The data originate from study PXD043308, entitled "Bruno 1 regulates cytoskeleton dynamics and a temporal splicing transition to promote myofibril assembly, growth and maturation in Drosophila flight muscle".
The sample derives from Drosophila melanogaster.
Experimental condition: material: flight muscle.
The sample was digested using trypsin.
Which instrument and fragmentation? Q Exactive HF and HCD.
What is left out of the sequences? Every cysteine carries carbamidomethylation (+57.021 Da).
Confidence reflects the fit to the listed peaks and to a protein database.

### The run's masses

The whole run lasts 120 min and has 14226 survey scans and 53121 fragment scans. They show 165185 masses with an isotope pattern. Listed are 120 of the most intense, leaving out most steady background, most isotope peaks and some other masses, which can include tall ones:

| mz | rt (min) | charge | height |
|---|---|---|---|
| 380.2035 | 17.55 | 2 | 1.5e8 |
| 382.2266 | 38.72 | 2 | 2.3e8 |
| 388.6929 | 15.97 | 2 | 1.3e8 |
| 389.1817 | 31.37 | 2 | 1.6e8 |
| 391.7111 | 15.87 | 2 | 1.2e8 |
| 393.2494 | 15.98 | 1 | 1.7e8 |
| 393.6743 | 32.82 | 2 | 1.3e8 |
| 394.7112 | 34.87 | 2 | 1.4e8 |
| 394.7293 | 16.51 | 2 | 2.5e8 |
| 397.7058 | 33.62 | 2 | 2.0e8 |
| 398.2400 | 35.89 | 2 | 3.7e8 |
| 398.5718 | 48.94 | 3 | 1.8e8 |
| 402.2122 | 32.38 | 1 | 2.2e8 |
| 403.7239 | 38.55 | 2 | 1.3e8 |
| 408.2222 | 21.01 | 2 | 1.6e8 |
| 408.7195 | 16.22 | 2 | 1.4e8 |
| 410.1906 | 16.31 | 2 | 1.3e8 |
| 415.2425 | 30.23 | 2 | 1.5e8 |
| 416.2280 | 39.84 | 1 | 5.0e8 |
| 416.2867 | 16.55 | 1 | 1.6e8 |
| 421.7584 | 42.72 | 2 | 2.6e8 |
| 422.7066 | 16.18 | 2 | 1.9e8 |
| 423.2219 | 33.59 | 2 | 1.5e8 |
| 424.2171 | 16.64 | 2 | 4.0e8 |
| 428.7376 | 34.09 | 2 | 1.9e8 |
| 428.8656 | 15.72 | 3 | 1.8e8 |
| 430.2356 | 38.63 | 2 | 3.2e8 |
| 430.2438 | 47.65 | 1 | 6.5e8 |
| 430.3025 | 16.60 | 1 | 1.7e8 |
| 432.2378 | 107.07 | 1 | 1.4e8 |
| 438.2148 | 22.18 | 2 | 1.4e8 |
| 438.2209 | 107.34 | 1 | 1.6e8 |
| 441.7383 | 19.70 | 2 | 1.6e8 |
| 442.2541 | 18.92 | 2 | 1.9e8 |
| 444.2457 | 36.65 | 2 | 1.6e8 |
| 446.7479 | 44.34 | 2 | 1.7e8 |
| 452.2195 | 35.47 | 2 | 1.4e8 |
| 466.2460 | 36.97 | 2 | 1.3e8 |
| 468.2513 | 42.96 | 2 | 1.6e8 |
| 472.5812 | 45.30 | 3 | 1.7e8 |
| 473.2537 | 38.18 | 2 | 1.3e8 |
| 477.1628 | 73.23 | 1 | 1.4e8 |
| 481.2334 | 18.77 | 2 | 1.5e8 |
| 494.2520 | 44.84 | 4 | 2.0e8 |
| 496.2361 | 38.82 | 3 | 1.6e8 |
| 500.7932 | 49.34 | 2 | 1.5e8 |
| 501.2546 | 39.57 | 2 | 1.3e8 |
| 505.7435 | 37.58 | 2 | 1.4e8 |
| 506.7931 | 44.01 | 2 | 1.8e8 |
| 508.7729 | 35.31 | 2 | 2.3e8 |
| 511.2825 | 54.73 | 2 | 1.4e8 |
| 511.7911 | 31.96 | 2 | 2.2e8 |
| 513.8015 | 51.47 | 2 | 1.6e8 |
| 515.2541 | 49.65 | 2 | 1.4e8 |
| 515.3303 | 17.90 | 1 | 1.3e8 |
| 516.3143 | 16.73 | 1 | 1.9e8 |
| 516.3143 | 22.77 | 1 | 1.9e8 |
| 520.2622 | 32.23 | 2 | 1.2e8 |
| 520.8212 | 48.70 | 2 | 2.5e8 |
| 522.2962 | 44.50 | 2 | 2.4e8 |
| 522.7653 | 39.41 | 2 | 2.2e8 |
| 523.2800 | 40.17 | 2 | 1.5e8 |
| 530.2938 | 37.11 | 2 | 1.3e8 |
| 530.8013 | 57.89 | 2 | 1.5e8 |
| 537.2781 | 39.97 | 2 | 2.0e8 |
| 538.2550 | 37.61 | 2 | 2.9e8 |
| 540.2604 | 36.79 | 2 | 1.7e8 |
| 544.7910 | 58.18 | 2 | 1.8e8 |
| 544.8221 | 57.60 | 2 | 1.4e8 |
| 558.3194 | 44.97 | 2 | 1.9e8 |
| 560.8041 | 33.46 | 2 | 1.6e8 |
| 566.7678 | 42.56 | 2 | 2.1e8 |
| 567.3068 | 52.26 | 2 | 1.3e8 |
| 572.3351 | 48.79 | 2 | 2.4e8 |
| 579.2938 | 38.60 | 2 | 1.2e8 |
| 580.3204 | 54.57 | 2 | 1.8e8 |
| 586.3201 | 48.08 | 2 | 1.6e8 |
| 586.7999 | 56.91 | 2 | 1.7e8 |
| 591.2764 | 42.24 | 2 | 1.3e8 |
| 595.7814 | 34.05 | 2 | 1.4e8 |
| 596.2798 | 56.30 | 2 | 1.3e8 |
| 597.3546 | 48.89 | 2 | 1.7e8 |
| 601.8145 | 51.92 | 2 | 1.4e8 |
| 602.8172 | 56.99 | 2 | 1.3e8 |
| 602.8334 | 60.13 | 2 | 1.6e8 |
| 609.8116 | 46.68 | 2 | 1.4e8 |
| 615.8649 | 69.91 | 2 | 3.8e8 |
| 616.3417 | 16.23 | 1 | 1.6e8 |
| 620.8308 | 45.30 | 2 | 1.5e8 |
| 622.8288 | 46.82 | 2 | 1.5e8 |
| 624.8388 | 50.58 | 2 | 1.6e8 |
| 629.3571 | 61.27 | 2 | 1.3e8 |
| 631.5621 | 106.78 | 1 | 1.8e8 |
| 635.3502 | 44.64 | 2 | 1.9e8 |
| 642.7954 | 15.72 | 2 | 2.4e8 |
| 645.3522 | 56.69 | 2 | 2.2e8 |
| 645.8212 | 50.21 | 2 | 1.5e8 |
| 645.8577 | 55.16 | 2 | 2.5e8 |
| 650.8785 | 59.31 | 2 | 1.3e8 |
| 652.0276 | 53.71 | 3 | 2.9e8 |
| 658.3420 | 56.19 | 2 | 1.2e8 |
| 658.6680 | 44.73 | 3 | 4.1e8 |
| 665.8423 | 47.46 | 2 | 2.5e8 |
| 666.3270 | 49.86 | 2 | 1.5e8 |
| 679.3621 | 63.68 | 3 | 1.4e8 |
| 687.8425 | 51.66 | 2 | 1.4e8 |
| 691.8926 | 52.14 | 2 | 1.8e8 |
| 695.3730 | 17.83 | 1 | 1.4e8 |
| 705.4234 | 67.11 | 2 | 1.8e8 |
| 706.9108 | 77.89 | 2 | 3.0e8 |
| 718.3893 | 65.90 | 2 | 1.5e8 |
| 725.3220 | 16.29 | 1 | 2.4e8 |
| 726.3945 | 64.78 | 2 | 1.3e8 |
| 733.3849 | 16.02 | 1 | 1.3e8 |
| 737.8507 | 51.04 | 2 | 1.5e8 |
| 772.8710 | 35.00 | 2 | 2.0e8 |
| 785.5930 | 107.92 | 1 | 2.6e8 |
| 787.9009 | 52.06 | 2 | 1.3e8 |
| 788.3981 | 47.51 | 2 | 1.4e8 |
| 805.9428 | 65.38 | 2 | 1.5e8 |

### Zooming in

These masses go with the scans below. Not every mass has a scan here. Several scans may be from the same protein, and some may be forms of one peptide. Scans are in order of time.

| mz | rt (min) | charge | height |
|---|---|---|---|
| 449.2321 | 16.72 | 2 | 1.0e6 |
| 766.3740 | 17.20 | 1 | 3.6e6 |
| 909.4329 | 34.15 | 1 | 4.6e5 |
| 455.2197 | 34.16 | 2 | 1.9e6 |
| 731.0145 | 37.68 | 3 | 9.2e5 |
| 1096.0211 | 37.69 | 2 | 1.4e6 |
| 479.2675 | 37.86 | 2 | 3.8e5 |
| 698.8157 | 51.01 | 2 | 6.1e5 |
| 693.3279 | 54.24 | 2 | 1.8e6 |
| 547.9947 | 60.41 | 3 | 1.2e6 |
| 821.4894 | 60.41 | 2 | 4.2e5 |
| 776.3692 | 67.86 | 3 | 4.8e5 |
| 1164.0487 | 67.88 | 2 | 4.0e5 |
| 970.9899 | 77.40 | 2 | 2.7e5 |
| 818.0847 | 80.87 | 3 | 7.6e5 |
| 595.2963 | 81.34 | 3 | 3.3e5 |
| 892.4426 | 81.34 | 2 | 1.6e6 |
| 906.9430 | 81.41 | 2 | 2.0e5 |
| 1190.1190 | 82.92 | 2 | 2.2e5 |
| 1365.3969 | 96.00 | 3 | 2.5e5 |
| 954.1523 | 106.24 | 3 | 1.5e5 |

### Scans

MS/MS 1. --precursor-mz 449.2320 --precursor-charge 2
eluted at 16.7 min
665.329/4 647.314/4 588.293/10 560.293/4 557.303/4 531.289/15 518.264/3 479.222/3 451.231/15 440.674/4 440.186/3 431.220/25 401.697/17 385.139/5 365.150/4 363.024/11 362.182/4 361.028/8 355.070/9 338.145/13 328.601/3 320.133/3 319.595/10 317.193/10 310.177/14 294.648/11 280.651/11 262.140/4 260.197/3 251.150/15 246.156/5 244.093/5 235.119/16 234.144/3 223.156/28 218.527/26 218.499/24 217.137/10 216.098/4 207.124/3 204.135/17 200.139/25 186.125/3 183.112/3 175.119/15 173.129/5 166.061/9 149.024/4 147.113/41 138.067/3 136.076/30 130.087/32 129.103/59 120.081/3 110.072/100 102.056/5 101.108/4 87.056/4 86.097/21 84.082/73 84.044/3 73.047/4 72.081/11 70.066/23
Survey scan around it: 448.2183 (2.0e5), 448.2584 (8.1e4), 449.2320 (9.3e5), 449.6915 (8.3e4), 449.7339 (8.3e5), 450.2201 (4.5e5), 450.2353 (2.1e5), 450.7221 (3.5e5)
Peaks accounted for: y_1 +K (147.113); y_2 +Y (310.177); y_5 +EAH (647.314); b_2 +HI (251.150); b_4 +EA (451.231); b_5 +H (588.293); b_5²⁺ (294.648); y_1-H2O (129.103); y_1-NH3 (130.087); b_3-H2O (362.182); a_2 (223.156); a_5 (560.293); int(EAH-H2O) (320.133); int(EAH) (338.145); immonium E-H2O (84.044); immonium K-NH3 (84.082); immonium L/I (86.097); immonium K (101.108); immonium E (102.056); immonium H (110.072); immonium Y (136.076)
Assignment: HIEAHYK (almost certain, 99%)
From: Phosphomannomutase (Pmm2, Q9VTZ6)

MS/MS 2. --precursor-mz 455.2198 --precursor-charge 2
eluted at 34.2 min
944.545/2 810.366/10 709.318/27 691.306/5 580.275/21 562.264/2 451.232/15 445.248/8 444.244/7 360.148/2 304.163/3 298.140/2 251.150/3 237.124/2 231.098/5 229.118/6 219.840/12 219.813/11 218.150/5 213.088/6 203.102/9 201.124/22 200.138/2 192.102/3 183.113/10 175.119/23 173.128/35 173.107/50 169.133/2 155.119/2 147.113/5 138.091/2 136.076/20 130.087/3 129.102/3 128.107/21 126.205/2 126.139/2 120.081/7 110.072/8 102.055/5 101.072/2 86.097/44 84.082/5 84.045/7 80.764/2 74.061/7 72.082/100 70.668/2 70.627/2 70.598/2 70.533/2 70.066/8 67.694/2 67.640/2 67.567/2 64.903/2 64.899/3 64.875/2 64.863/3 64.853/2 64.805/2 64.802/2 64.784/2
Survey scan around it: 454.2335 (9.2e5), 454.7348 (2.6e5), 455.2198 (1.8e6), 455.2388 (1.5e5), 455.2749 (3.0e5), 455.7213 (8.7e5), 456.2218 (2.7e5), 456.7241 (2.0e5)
Peaks accounted for: y_1 +R (175.119); y_2 +E (304.163); y_3 +F (451.232); y_4 +E (580.275); y_5 +E (709.318); y_6 +T (810.366); b_2 +VT (201.124); y_4-H2O (562.264); y_5-H2O (691.306); b_2-H2O (183.113); a_2 (173.128); int(TE-CO) (203.102); int(TE-H2O) (213.088); int(TE) (231.098); immonium V (72.082); immonium T (74.061); immonium E-H2O (84.045); immonium E (102.055); immonium F (120.081)
Assignment: VTEEFER (almost certain, 99%)
From: PDZ and LIM domain protein Zasp (Zasp52, A1ZA47)

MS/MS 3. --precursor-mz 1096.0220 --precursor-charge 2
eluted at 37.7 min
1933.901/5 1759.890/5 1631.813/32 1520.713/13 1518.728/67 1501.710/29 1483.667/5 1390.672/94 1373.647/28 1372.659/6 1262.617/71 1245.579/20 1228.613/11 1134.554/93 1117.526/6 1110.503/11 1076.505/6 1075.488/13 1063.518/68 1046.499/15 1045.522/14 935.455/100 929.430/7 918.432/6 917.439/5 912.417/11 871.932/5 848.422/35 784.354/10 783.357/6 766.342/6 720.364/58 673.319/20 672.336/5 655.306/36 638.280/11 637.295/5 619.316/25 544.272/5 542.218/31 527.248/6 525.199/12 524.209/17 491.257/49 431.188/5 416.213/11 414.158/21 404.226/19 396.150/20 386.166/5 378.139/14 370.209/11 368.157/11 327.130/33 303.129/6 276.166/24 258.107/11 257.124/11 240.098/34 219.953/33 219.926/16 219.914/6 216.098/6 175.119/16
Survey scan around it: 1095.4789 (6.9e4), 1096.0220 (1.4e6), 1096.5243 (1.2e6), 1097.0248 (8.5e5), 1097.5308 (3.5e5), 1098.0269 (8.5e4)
Peaks accounted for: y_1 +R (175.119); y_2 +T (276.166); y_3 +Q (404.226); y_4 +S (491.257); y_5 +Q (619.316); y_6 +T (720.364); y_7 +Q (848.422); y_8 +S (935.455); y_9 +Q (1063.518); y_10 +A (1134.554); y_11 +Q (1262.617); y_12 +Q (1390.672); y_13 +Q (1518.728); y_14 +L (1631.813); y_15 +Q (1759.890); b_2 +EQ (258.107); b_6 (673.319); b_8 +QQ (929.430); y_8-H2O (917.439); y_8-NH3 (918.432); y_9-NH3 (1046.499); y_10-NH3 (1117.526); y_11-NH3 (1245.579); y_12-H2O (1372.659); y_12-NH3 (1373.647); y_13-NH3 (1501.710); y_15-NH3²⁺ (871.932); b_2-H2O (240.098); b_3-H2O (327.130); b_4-H2O (414.158); b_5-H2O (542.218); b_6-H2O (655.306); b_7-H2O (783.357); b_7-NH3 (784.354); b_8-NH3 (912.417); b_10-H2O (1110.503); int(QS) (216.098); int(QQ) (257.124); int(QSS) (303.129); int(QLQ) (370.209); int(SSQL) (416.213); int(QSSQ) (431.188)
Assignment: EQSSQLQQQAQSQTQSQTR (almost certain, 99%)
From: PDZ and LIM domain protein Zasp (Zasp52, A1ZA47)

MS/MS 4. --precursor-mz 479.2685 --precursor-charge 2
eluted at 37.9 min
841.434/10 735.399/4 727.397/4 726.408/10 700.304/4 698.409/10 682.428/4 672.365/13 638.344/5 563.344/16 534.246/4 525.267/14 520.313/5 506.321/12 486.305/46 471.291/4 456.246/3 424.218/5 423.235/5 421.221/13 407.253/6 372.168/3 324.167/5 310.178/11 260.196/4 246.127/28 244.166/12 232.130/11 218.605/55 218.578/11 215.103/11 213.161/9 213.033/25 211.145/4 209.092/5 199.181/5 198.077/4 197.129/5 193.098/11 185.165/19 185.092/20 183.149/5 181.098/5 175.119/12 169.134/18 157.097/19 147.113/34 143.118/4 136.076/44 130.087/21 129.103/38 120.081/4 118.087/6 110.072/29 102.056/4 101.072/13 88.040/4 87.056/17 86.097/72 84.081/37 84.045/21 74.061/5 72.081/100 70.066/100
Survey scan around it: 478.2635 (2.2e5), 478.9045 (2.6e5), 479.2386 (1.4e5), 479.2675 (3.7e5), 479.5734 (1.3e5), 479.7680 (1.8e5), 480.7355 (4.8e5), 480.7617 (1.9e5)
Peaks accounted for: y_1 +V (118.087); y_2 +N (232.130); b_3 +RHI (407.253); b_4 +V (506.321); b_5 +G (563.344); b_6 +Y (726.408); y_2-NH3 (215.103); a_6 (698.409); immonium V (72.081); immonium L/I (86.097); immonium N (87.056); immonium H (110.072); immonium Y (136.076)
Assignment: RHIVGYNV (almost certain, 98%)
From: ATP synthase subunit g (ATPsynG, Q9VKM3)
Likely also present: YAHEQAPLTGGYK, charge 3, m/z 478.90; its peaks: y_1 (147.113); y_2 (310.178); b_3 (372.168); y_4 (424.218); y_5 (525.267); b_6 (700.304)

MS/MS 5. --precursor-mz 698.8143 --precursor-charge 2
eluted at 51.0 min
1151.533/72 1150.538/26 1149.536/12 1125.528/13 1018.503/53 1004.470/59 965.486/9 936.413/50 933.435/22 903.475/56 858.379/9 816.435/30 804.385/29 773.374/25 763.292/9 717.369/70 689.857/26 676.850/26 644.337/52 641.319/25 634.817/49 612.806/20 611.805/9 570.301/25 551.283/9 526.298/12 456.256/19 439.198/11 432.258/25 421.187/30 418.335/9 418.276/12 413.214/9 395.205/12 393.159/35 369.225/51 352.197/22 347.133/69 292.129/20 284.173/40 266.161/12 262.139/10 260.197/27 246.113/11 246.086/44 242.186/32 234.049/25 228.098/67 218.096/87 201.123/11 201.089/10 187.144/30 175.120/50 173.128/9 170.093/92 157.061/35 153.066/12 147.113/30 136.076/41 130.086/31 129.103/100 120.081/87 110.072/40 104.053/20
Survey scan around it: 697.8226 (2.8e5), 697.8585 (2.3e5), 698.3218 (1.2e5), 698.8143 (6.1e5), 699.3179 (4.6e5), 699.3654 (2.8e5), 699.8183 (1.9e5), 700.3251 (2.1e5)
Peaks accounted for: y_1 +K (147.113); y_2 +H (284.173); y_3 +E (413.214); y_4 +I (526.298); y_5 +D (641.319); y_6 +Y (804.385); y_7 +E (933.435); y_8 +A (1004.470); y_9 +F (1151.533); b_2 +NM (246.086); b_3 +F (393.159); y_1-H2O (129.103); y_1-NH3 (130.086); y_2-H2O (266.161); y_3-H2O (395.205); a_2 (218.096); immonium M (104.053); immonium H (110.072); immonium F (120.081); immonium Y (136.076)
Assignment: NMFAEYDIEHK (almost certain, 99%)
From: Phosphomannomutase (Pmm2, Q9VTZ6)
Likely also present: SSAMDSVFNSPPR, charge 2, m/z 697.82; its peaks: y_1 (175.120); y_3 (369.225); y_4 (456.256); y_5 (570.301); y_6 (717.369); y_7 (816.435); y_10 (1149.536)

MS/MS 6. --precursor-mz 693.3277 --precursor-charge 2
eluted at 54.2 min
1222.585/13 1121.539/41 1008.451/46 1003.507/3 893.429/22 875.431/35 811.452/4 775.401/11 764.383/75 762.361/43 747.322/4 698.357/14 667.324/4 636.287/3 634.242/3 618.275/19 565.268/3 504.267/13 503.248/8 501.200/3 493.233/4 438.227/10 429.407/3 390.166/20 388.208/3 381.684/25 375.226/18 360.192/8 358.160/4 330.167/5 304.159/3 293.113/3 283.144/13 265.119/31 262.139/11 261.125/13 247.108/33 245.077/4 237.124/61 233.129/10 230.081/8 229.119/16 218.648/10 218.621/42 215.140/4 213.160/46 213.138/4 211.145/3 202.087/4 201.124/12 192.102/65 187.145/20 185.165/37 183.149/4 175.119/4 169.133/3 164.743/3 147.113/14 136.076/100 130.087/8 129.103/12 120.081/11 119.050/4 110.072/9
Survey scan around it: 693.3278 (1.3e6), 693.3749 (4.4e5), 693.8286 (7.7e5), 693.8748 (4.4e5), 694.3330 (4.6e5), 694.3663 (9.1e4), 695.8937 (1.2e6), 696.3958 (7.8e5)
Peaks accounted for: y_1 +K (147.113); y_2 +D (262.139); y_3 +L (375.226); y_4 +E (504.267); y_5 +Y (667.324); y_6 +P (764.383); y_7 +E (893.429); y_8 +D (1008.451); y_9 +L (1121.539); y_10 +T (1222.585); b_2 +YT (265.119); b_4 +LD (493.233); y_1-H2O (129.103); y_1-NH3 (130.087); b_2-H2O (247.108); b_3-H2O (360.192); a_2 (237.124); int(TL-CO) (187.145); int(LD-CO) (201.124); int(TL) (215.140); int(LD) (229.119); int(PY-CO) (233.129); int(DE) (245.077); int(PY) (261.125); int(YE) (293.113); int(TLD) (330.167); int(LDE) (358.160); int(EPY) (390.166); int(PYEL) (503.248); int(PYELD) (618.275); immonium Y (136.076)
Assignment: YTLDEPYELDK (almost certain, 99%)
From: LD27185p (GstO2, Q7K206)

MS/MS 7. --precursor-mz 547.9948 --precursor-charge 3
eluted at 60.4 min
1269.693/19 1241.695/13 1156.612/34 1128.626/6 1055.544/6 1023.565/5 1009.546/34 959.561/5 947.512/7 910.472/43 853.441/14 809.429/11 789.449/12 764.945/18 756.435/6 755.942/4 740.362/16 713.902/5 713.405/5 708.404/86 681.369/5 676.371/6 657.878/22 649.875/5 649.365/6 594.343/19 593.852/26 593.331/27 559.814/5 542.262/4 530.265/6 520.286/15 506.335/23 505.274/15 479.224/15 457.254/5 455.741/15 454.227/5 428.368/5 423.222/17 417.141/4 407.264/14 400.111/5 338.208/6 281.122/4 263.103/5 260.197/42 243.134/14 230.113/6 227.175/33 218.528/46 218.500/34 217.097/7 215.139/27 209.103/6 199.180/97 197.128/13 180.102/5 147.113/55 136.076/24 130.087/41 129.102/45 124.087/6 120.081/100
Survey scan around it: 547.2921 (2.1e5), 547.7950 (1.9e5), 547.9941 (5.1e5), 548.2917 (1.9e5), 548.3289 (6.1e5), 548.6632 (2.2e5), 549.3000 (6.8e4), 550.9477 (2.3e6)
Peaks accounted for: y_1 +K (147.113); y_2 +L (260.197); y_3 +F (407.264); y_4 +V (506.335); y_8 (959.561); y_10²⁺ +AR (593.852); y_11²⁺ +Q (657.878); y_12²⁺ +T (708.404); y_13²⁺ +L (764.945); b_2 +LL (227.175); y_1-H2O (129.102); y_1-NH3 (130.087); y_11-NH3²⁺ (649.365); y_13-H2O²⁺ (755.942); y_13-NH3²⁺ (756.435); b_10-H2O²⁺ (559.814); a_2 (199.180); int(LT-H2O) (197.128); int(LT) (215.139); int(TQ) (230.113); int(PQLD) (454.227); int(TQAR) (457.254); immonium F (120.081)
Assignment: LLTQARPQLDVFLK (almost certain, 99%)
From: ATP synthase subunit g (ATPsynG, Q9VKM3)

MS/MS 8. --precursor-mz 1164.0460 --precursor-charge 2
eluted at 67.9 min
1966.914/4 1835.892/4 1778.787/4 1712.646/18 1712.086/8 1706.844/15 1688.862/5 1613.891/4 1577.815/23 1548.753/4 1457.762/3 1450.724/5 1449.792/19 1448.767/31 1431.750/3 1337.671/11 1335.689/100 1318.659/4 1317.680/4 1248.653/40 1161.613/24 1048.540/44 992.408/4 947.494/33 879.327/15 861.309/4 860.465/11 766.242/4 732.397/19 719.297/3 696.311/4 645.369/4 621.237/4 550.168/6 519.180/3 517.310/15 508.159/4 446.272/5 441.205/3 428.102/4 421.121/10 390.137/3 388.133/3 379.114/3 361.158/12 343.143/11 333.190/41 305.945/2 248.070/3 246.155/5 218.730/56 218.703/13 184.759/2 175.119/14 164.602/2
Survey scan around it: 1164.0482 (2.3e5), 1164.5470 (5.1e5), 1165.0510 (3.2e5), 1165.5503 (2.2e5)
Peaks accounted for: y_1 +R (175.119); y_2 +A (246.155); y_3 +S (333.190); y_4 +I (446.272); y_5 +A (517.310); y_6 +Q (645.369); y_7 +S (732.397); y_8 +Q (860.465); y_9 +S (947.494); y_10 +T (1048.540); y_11 +L (1161.613); y_12 +S (1248.653); y_13 +S (1335.689); y_14 +I (1448.767); y_15 +E (1577.815); y_16 +E (1706.844); y_17 +E (1835.892); y_18 +M (1966.914); b_3 +LSC (361.158); b_5 +ME (621.237); b_7 +EE (879.327); b_8 +I (992.408); y_13-H2O (1317.680); y_13-NH3 (1318.659); y_14-NH3 (1431.750); y_16-H2O (1688.862); b_3-H2O (343.143); b_7-H2O (861.309); int(SC) (248.070); int(SCM) (379.114); int(EEE) (388.133); int(CME) (421.121); int(MEEE) (519.180); int(CMEE) (550.168)
Assignment: LSCMEEEISSLTSQSQAISAR (almost certain, 99%)
From: PDZ and LIM domain protein Zasp (Zasp52, A1ZA47)

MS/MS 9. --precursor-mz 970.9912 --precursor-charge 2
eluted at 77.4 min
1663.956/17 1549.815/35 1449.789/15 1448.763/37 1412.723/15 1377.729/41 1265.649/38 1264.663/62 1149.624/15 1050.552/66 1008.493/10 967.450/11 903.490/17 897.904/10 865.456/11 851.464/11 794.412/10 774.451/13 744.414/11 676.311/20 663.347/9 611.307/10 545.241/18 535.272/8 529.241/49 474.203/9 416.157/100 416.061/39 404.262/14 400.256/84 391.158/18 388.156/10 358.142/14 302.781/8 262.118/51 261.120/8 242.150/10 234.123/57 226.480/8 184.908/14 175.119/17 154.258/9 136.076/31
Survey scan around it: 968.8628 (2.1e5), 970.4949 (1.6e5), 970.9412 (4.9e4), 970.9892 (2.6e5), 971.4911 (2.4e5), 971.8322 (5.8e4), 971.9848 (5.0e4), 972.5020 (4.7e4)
Peaks accounted for: y_1 +R (175.119); y_3 +TK (404.262); y_6 +QEI (774.451); y_7 +E (903.490); y_8 +F (1050.552); y_9 +V (1149.624); y_10 +D (1264.663); y_11 +L (1377.729); y_12 +A (1448.763); y_13 +T (1549.815); b_2 +NF (262.118); b_3 +E (391.158); b_4-H2O (474.203); b_5-H2O (545.241); a_2 (234.123)
Assignment: NFETALDVFEQEITKR with an M+1 precursor (almost certain, 99%)
From: LD27185p (GstO2, Q7K206)

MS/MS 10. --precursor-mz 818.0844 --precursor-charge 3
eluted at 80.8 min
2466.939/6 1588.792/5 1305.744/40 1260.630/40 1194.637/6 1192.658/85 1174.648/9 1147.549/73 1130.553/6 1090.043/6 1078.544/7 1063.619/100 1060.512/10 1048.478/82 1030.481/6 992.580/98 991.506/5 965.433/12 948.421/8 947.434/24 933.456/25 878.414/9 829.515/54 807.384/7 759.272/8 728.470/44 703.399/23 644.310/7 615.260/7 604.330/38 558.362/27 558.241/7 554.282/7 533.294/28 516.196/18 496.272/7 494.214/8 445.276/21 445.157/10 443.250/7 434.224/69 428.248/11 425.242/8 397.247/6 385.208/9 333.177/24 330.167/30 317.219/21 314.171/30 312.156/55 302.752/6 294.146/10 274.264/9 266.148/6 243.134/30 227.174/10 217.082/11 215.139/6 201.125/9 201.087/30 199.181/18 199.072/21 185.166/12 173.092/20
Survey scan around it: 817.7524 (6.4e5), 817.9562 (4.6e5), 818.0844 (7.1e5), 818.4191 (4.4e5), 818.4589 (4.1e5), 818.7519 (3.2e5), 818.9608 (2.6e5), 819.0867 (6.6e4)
Peaks accounted for: -
Assignment: unidentified
Part of the spectrum fits: AELACVYASLILVDDDVAVTGEK, charge 3, m/z 817.75; its peaks: b_2 (201.087); b_3 (314.171); y_3 (333.177); b_4 (385.208); y_4 (434.224); y_5 (533.294); y_6 (604.330); b_6 (644.310); y_7 (703.399); b_8 (878.414); y_9 (933.456); b_9 (965.433); y_10 (1048.478); y_11 (1147.549); y_12 (1260.630)

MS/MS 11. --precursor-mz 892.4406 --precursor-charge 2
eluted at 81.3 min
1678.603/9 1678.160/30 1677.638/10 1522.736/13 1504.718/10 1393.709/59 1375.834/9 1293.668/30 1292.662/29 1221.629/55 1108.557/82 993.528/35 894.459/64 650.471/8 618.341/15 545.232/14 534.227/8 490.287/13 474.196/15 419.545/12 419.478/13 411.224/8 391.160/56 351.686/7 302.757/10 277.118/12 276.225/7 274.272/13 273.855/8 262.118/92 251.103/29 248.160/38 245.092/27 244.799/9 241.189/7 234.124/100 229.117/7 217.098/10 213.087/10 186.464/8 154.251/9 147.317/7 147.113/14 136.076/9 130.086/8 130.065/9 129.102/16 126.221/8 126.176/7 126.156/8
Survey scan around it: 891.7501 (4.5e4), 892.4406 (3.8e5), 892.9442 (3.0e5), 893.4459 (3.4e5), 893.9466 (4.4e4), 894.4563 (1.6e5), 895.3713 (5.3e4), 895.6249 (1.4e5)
Peaks accounted for: y_1 +K (147.113); y_2 +T (248.160); y_4 +EI (490.287); y_5 +Q (618.341); y_7 +FE (894.459); y_8 +V (993.528); y_9 +D (1108.557); y_10 +L (1221.629); y_11 +A (1292.662); y_12 +T (1393.709); y_13 +E (1522.736); b_2 +NF (262.118); b_3 +E (391.160); y_1-H2O (129.102); y_1-NH3 (130.086); b_2-NH3 (245.092); b_4-H2O (474.196); b_5-H2O (545.232); a_2 (234.124); int(LD) (229.117); int(FE) (277.118); y_11 13C (1293.668)
Assignment: NFETALDVFEQEITK (almost certain, 99%)
From: LD27185p (GstO2, Q7K206)

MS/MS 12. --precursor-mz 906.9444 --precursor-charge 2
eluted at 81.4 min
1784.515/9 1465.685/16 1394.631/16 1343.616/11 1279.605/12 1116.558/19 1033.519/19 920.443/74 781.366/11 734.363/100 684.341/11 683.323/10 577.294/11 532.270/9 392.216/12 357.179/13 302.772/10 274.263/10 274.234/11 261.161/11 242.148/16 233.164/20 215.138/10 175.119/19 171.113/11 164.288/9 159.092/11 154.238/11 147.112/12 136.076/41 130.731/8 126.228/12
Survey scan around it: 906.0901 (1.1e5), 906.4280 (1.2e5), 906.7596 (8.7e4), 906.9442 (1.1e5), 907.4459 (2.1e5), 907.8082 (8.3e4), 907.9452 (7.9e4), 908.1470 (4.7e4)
Peaks accounted for: y_1 +R (175.119); y_5 (734.363); y_6 +W (920.443); y_7 +I (1033.519); y_9 +YM(ox) (1343.616); b_2 +IG (171.113); y_8-CH4SO (1116.558); y_11-CH4SO (1465.685); int(GIA) (242.148); int(GIAD) (357.179); immonium Y (136.076); immonium W (159.092)
Assignment: IGIADYM(ox)IWPWFER (highly likely, 90%)
From: LD27185p (GstO2, Q7K206)

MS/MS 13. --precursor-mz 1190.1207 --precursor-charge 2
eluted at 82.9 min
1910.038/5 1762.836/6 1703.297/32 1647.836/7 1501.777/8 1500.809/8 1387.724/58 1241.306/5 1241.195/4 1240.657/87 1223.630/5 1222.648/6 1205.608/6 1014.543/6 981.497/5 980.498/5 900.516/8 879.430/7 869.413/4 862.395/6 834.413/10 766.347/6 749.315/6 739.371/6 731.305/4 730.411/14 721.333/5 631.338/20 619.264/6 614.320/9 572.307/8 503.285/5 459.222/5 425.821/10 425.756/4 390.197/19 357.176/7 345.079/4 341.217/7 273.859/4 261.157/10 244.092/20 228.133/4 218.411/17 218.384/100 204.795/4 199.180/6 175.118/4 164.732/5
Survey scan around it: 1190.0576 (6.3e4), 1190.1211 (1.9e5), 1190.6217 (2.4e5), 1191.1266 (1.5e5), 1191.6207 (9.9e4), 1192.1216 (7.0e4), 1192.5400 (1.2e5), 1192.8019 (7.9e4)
Peaks accounted for: y_3 +GGK (261.157); y_4 +E (390.197); y_5 +I (503.285); y_6 +Q (631.338); y_7 +V (730.411); y_9 +GL (900.516); y_10 +N (1014.543); y_11²⁺ +E (572.307); y_12 +P (1240.657); y_13 +F (1387.724); y_14 +I (1500.809); b_3 +ILN (341.217); b_7 (879.430); y_6-NH3 (614.320); y_12-H2O (1222.648); y_12-NH3 (1223.630); b_7-NH3 (862.395); a_2 (199.180); int(LN) (228.133); int(NE) (244.092); int(LNE) (357.176)
Assignment: ILNEFDFIFPENGLVQIEGGK (almost certain, 99%)
From: Phosphomannomutase (Pmm2, Q9VTZ6)

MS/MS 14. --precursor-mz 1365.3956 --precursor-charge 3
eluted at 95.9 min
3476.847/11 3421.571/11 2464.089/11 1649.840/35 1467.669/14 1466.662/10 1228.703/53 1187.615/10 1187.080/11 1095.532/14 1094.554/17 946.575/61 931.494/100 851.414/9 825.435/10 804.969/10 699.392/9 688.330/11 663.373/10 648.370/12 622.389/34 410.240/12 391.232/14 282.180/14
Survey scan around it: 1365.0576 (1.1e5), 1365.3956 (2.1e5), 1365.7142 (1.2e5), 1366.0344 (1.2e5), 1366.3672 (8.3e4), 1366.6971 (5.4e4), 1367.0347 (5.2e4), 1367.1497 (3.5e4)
Peaks accounted for: y_3 +FPK (391.232); y_6 +GSL (648.370); y_9 +PGE (931.494); y_10 +Y (1094.554); y_13 +DEQ (1466.662); b_6 (622.389); b_9 +PNL (946.575); b_12 +PGQ (1228.703); int(PAI) (282.180); int(PAIQ) (410.240); y_13 13C (1467.669)
Assignment: VPAIQLPNLPGQPALVESLVIAEYLDEQYPGEGSLFPK with an M+2 precursor (about even, 55%); alternatively something unlisted (about even, 45%)
From: LD27185p (GstO2, Q7K206), if the peptide is right

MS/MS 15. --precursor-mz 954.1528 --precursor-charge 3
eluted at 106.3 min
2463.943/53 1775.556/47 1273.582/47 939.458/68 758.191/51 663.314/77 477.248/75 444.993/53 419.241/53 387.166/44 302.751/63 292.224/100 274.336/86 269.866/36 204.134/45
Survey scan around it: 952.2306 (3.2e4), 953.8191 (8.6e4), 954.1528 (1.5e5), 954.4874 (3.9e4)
Peaks accounted for: y_2 +GK (204.134); y_4 +CI (477.248); y_6 +GE (663.314); y_8 +YI (939.458); b_3 +EAW (387.166)
Assignment: EAWLNTLVTAEVIFWFYIGECIGK with an M+1 precursor (about even, 55%); alternatively EAWLN(deam)TLVTAEVIFWFYIGECIGK (less likely, 5%); alternatively something unlisted (about even, 40%)
Deamidation and a 13C precursor both add about 1 Da.
From: ATP synthase subunit g (ATPsynG, Q9VKM3), if the peptide is right

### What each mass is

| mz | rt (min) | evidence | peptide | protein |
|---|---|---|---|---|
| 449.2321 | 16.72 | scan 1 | HIEAHYK | Pmm2 |
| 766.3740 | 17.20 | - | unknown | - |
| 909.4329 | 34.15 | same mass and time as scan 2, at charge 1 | VTEEFER | Zasp52 |
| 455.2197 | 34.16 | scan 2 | VTEEFER | Zasp52 |
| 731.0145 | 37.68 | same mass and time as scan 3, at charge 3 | EQSSQLQQQAQSQTQSQTR | Zasp52 |
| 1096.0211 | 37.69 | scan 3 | EQSSQLQQQAQSQTQSQTR | Zasp52 |
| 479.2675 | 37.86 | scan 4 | RHIVGYNV | ATPsynG |
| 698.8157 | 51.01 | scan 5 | NMFAEYDIEHK | Pmm2 |
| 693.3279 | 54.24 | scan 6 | YTLDEPYELDK | GstO2 |
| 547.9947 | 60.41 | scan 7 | LLTQARPQLDVFLK | ATPsynG |
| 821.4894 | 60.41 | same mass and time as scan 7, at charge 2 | LLTQARPQLDVFLK | ATPsynG |
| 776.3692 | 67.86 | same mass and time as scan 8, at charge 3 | LSCMEEEISSLTSQSQAISAR | Zasp52 |
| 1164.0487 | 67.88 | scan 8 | LSCMEEEISSLTSQSQAISAR | Zasp52 |
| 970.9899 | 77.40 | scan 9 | NFETALDVFEQEITKR with an M+1 precursor | GstO2 |
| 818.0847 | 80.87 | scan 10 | unknown | - |
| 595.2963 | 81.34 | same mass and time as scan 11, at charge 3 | NFETALDVFEQEITK | GstO2 |
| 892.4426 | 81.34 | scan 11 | NFETALDVFEQEITK | GstO2 |
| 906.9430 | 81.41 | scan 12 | IGIADYM(ox)IWPWFER | GstO2 |
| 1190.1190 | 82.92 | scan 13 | ILNEFDFIFPENGLVQIEGGK | Pmm2 |
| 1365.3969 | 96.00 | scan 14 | VPAIQLPNLPGQPALVESLVIAEYLDEQYPGEGSLFPK with an M+2 precursor (uncertain) | GstO2, if the peptide is right |
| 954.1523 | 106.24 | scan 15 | EAWLNTLVTAEVIFWFYIGECIGK with an M+1 precursor (uncertain) | ATPsynG, if the peptide is right |

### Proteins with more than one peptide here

- Scans 1, 5 and 13: 3 peptides of Phosphomannomutase (Pmm2, Q9VTZ6). These scans cover residues 66-86, 148-158 and 201-207 of its 254 residues.
- Scans 2, 3 and 8: 3 peptides of PDZ and LIM domain protein Zasp (Zasp52, A1ZA47). These scans cover residues 1648-1666, 1680-1686 and 1748-1768 of its 2194 residues.
- Scans 4 and 7: 2 peptides of ATP synthase subunit g (ATPsynG, Q9VKM3). These scans cover residues 15-28 and 92-99 of its 99 residues. Scan 15 may belong here too.
- Scans 6, 9, 11 and 12: 4 peptides of LD27185p (GstO2, Q7K206). These scans cover residues 163-178, 188-201 and 207-217 of its 267 residues. Scan 14 may belong here too.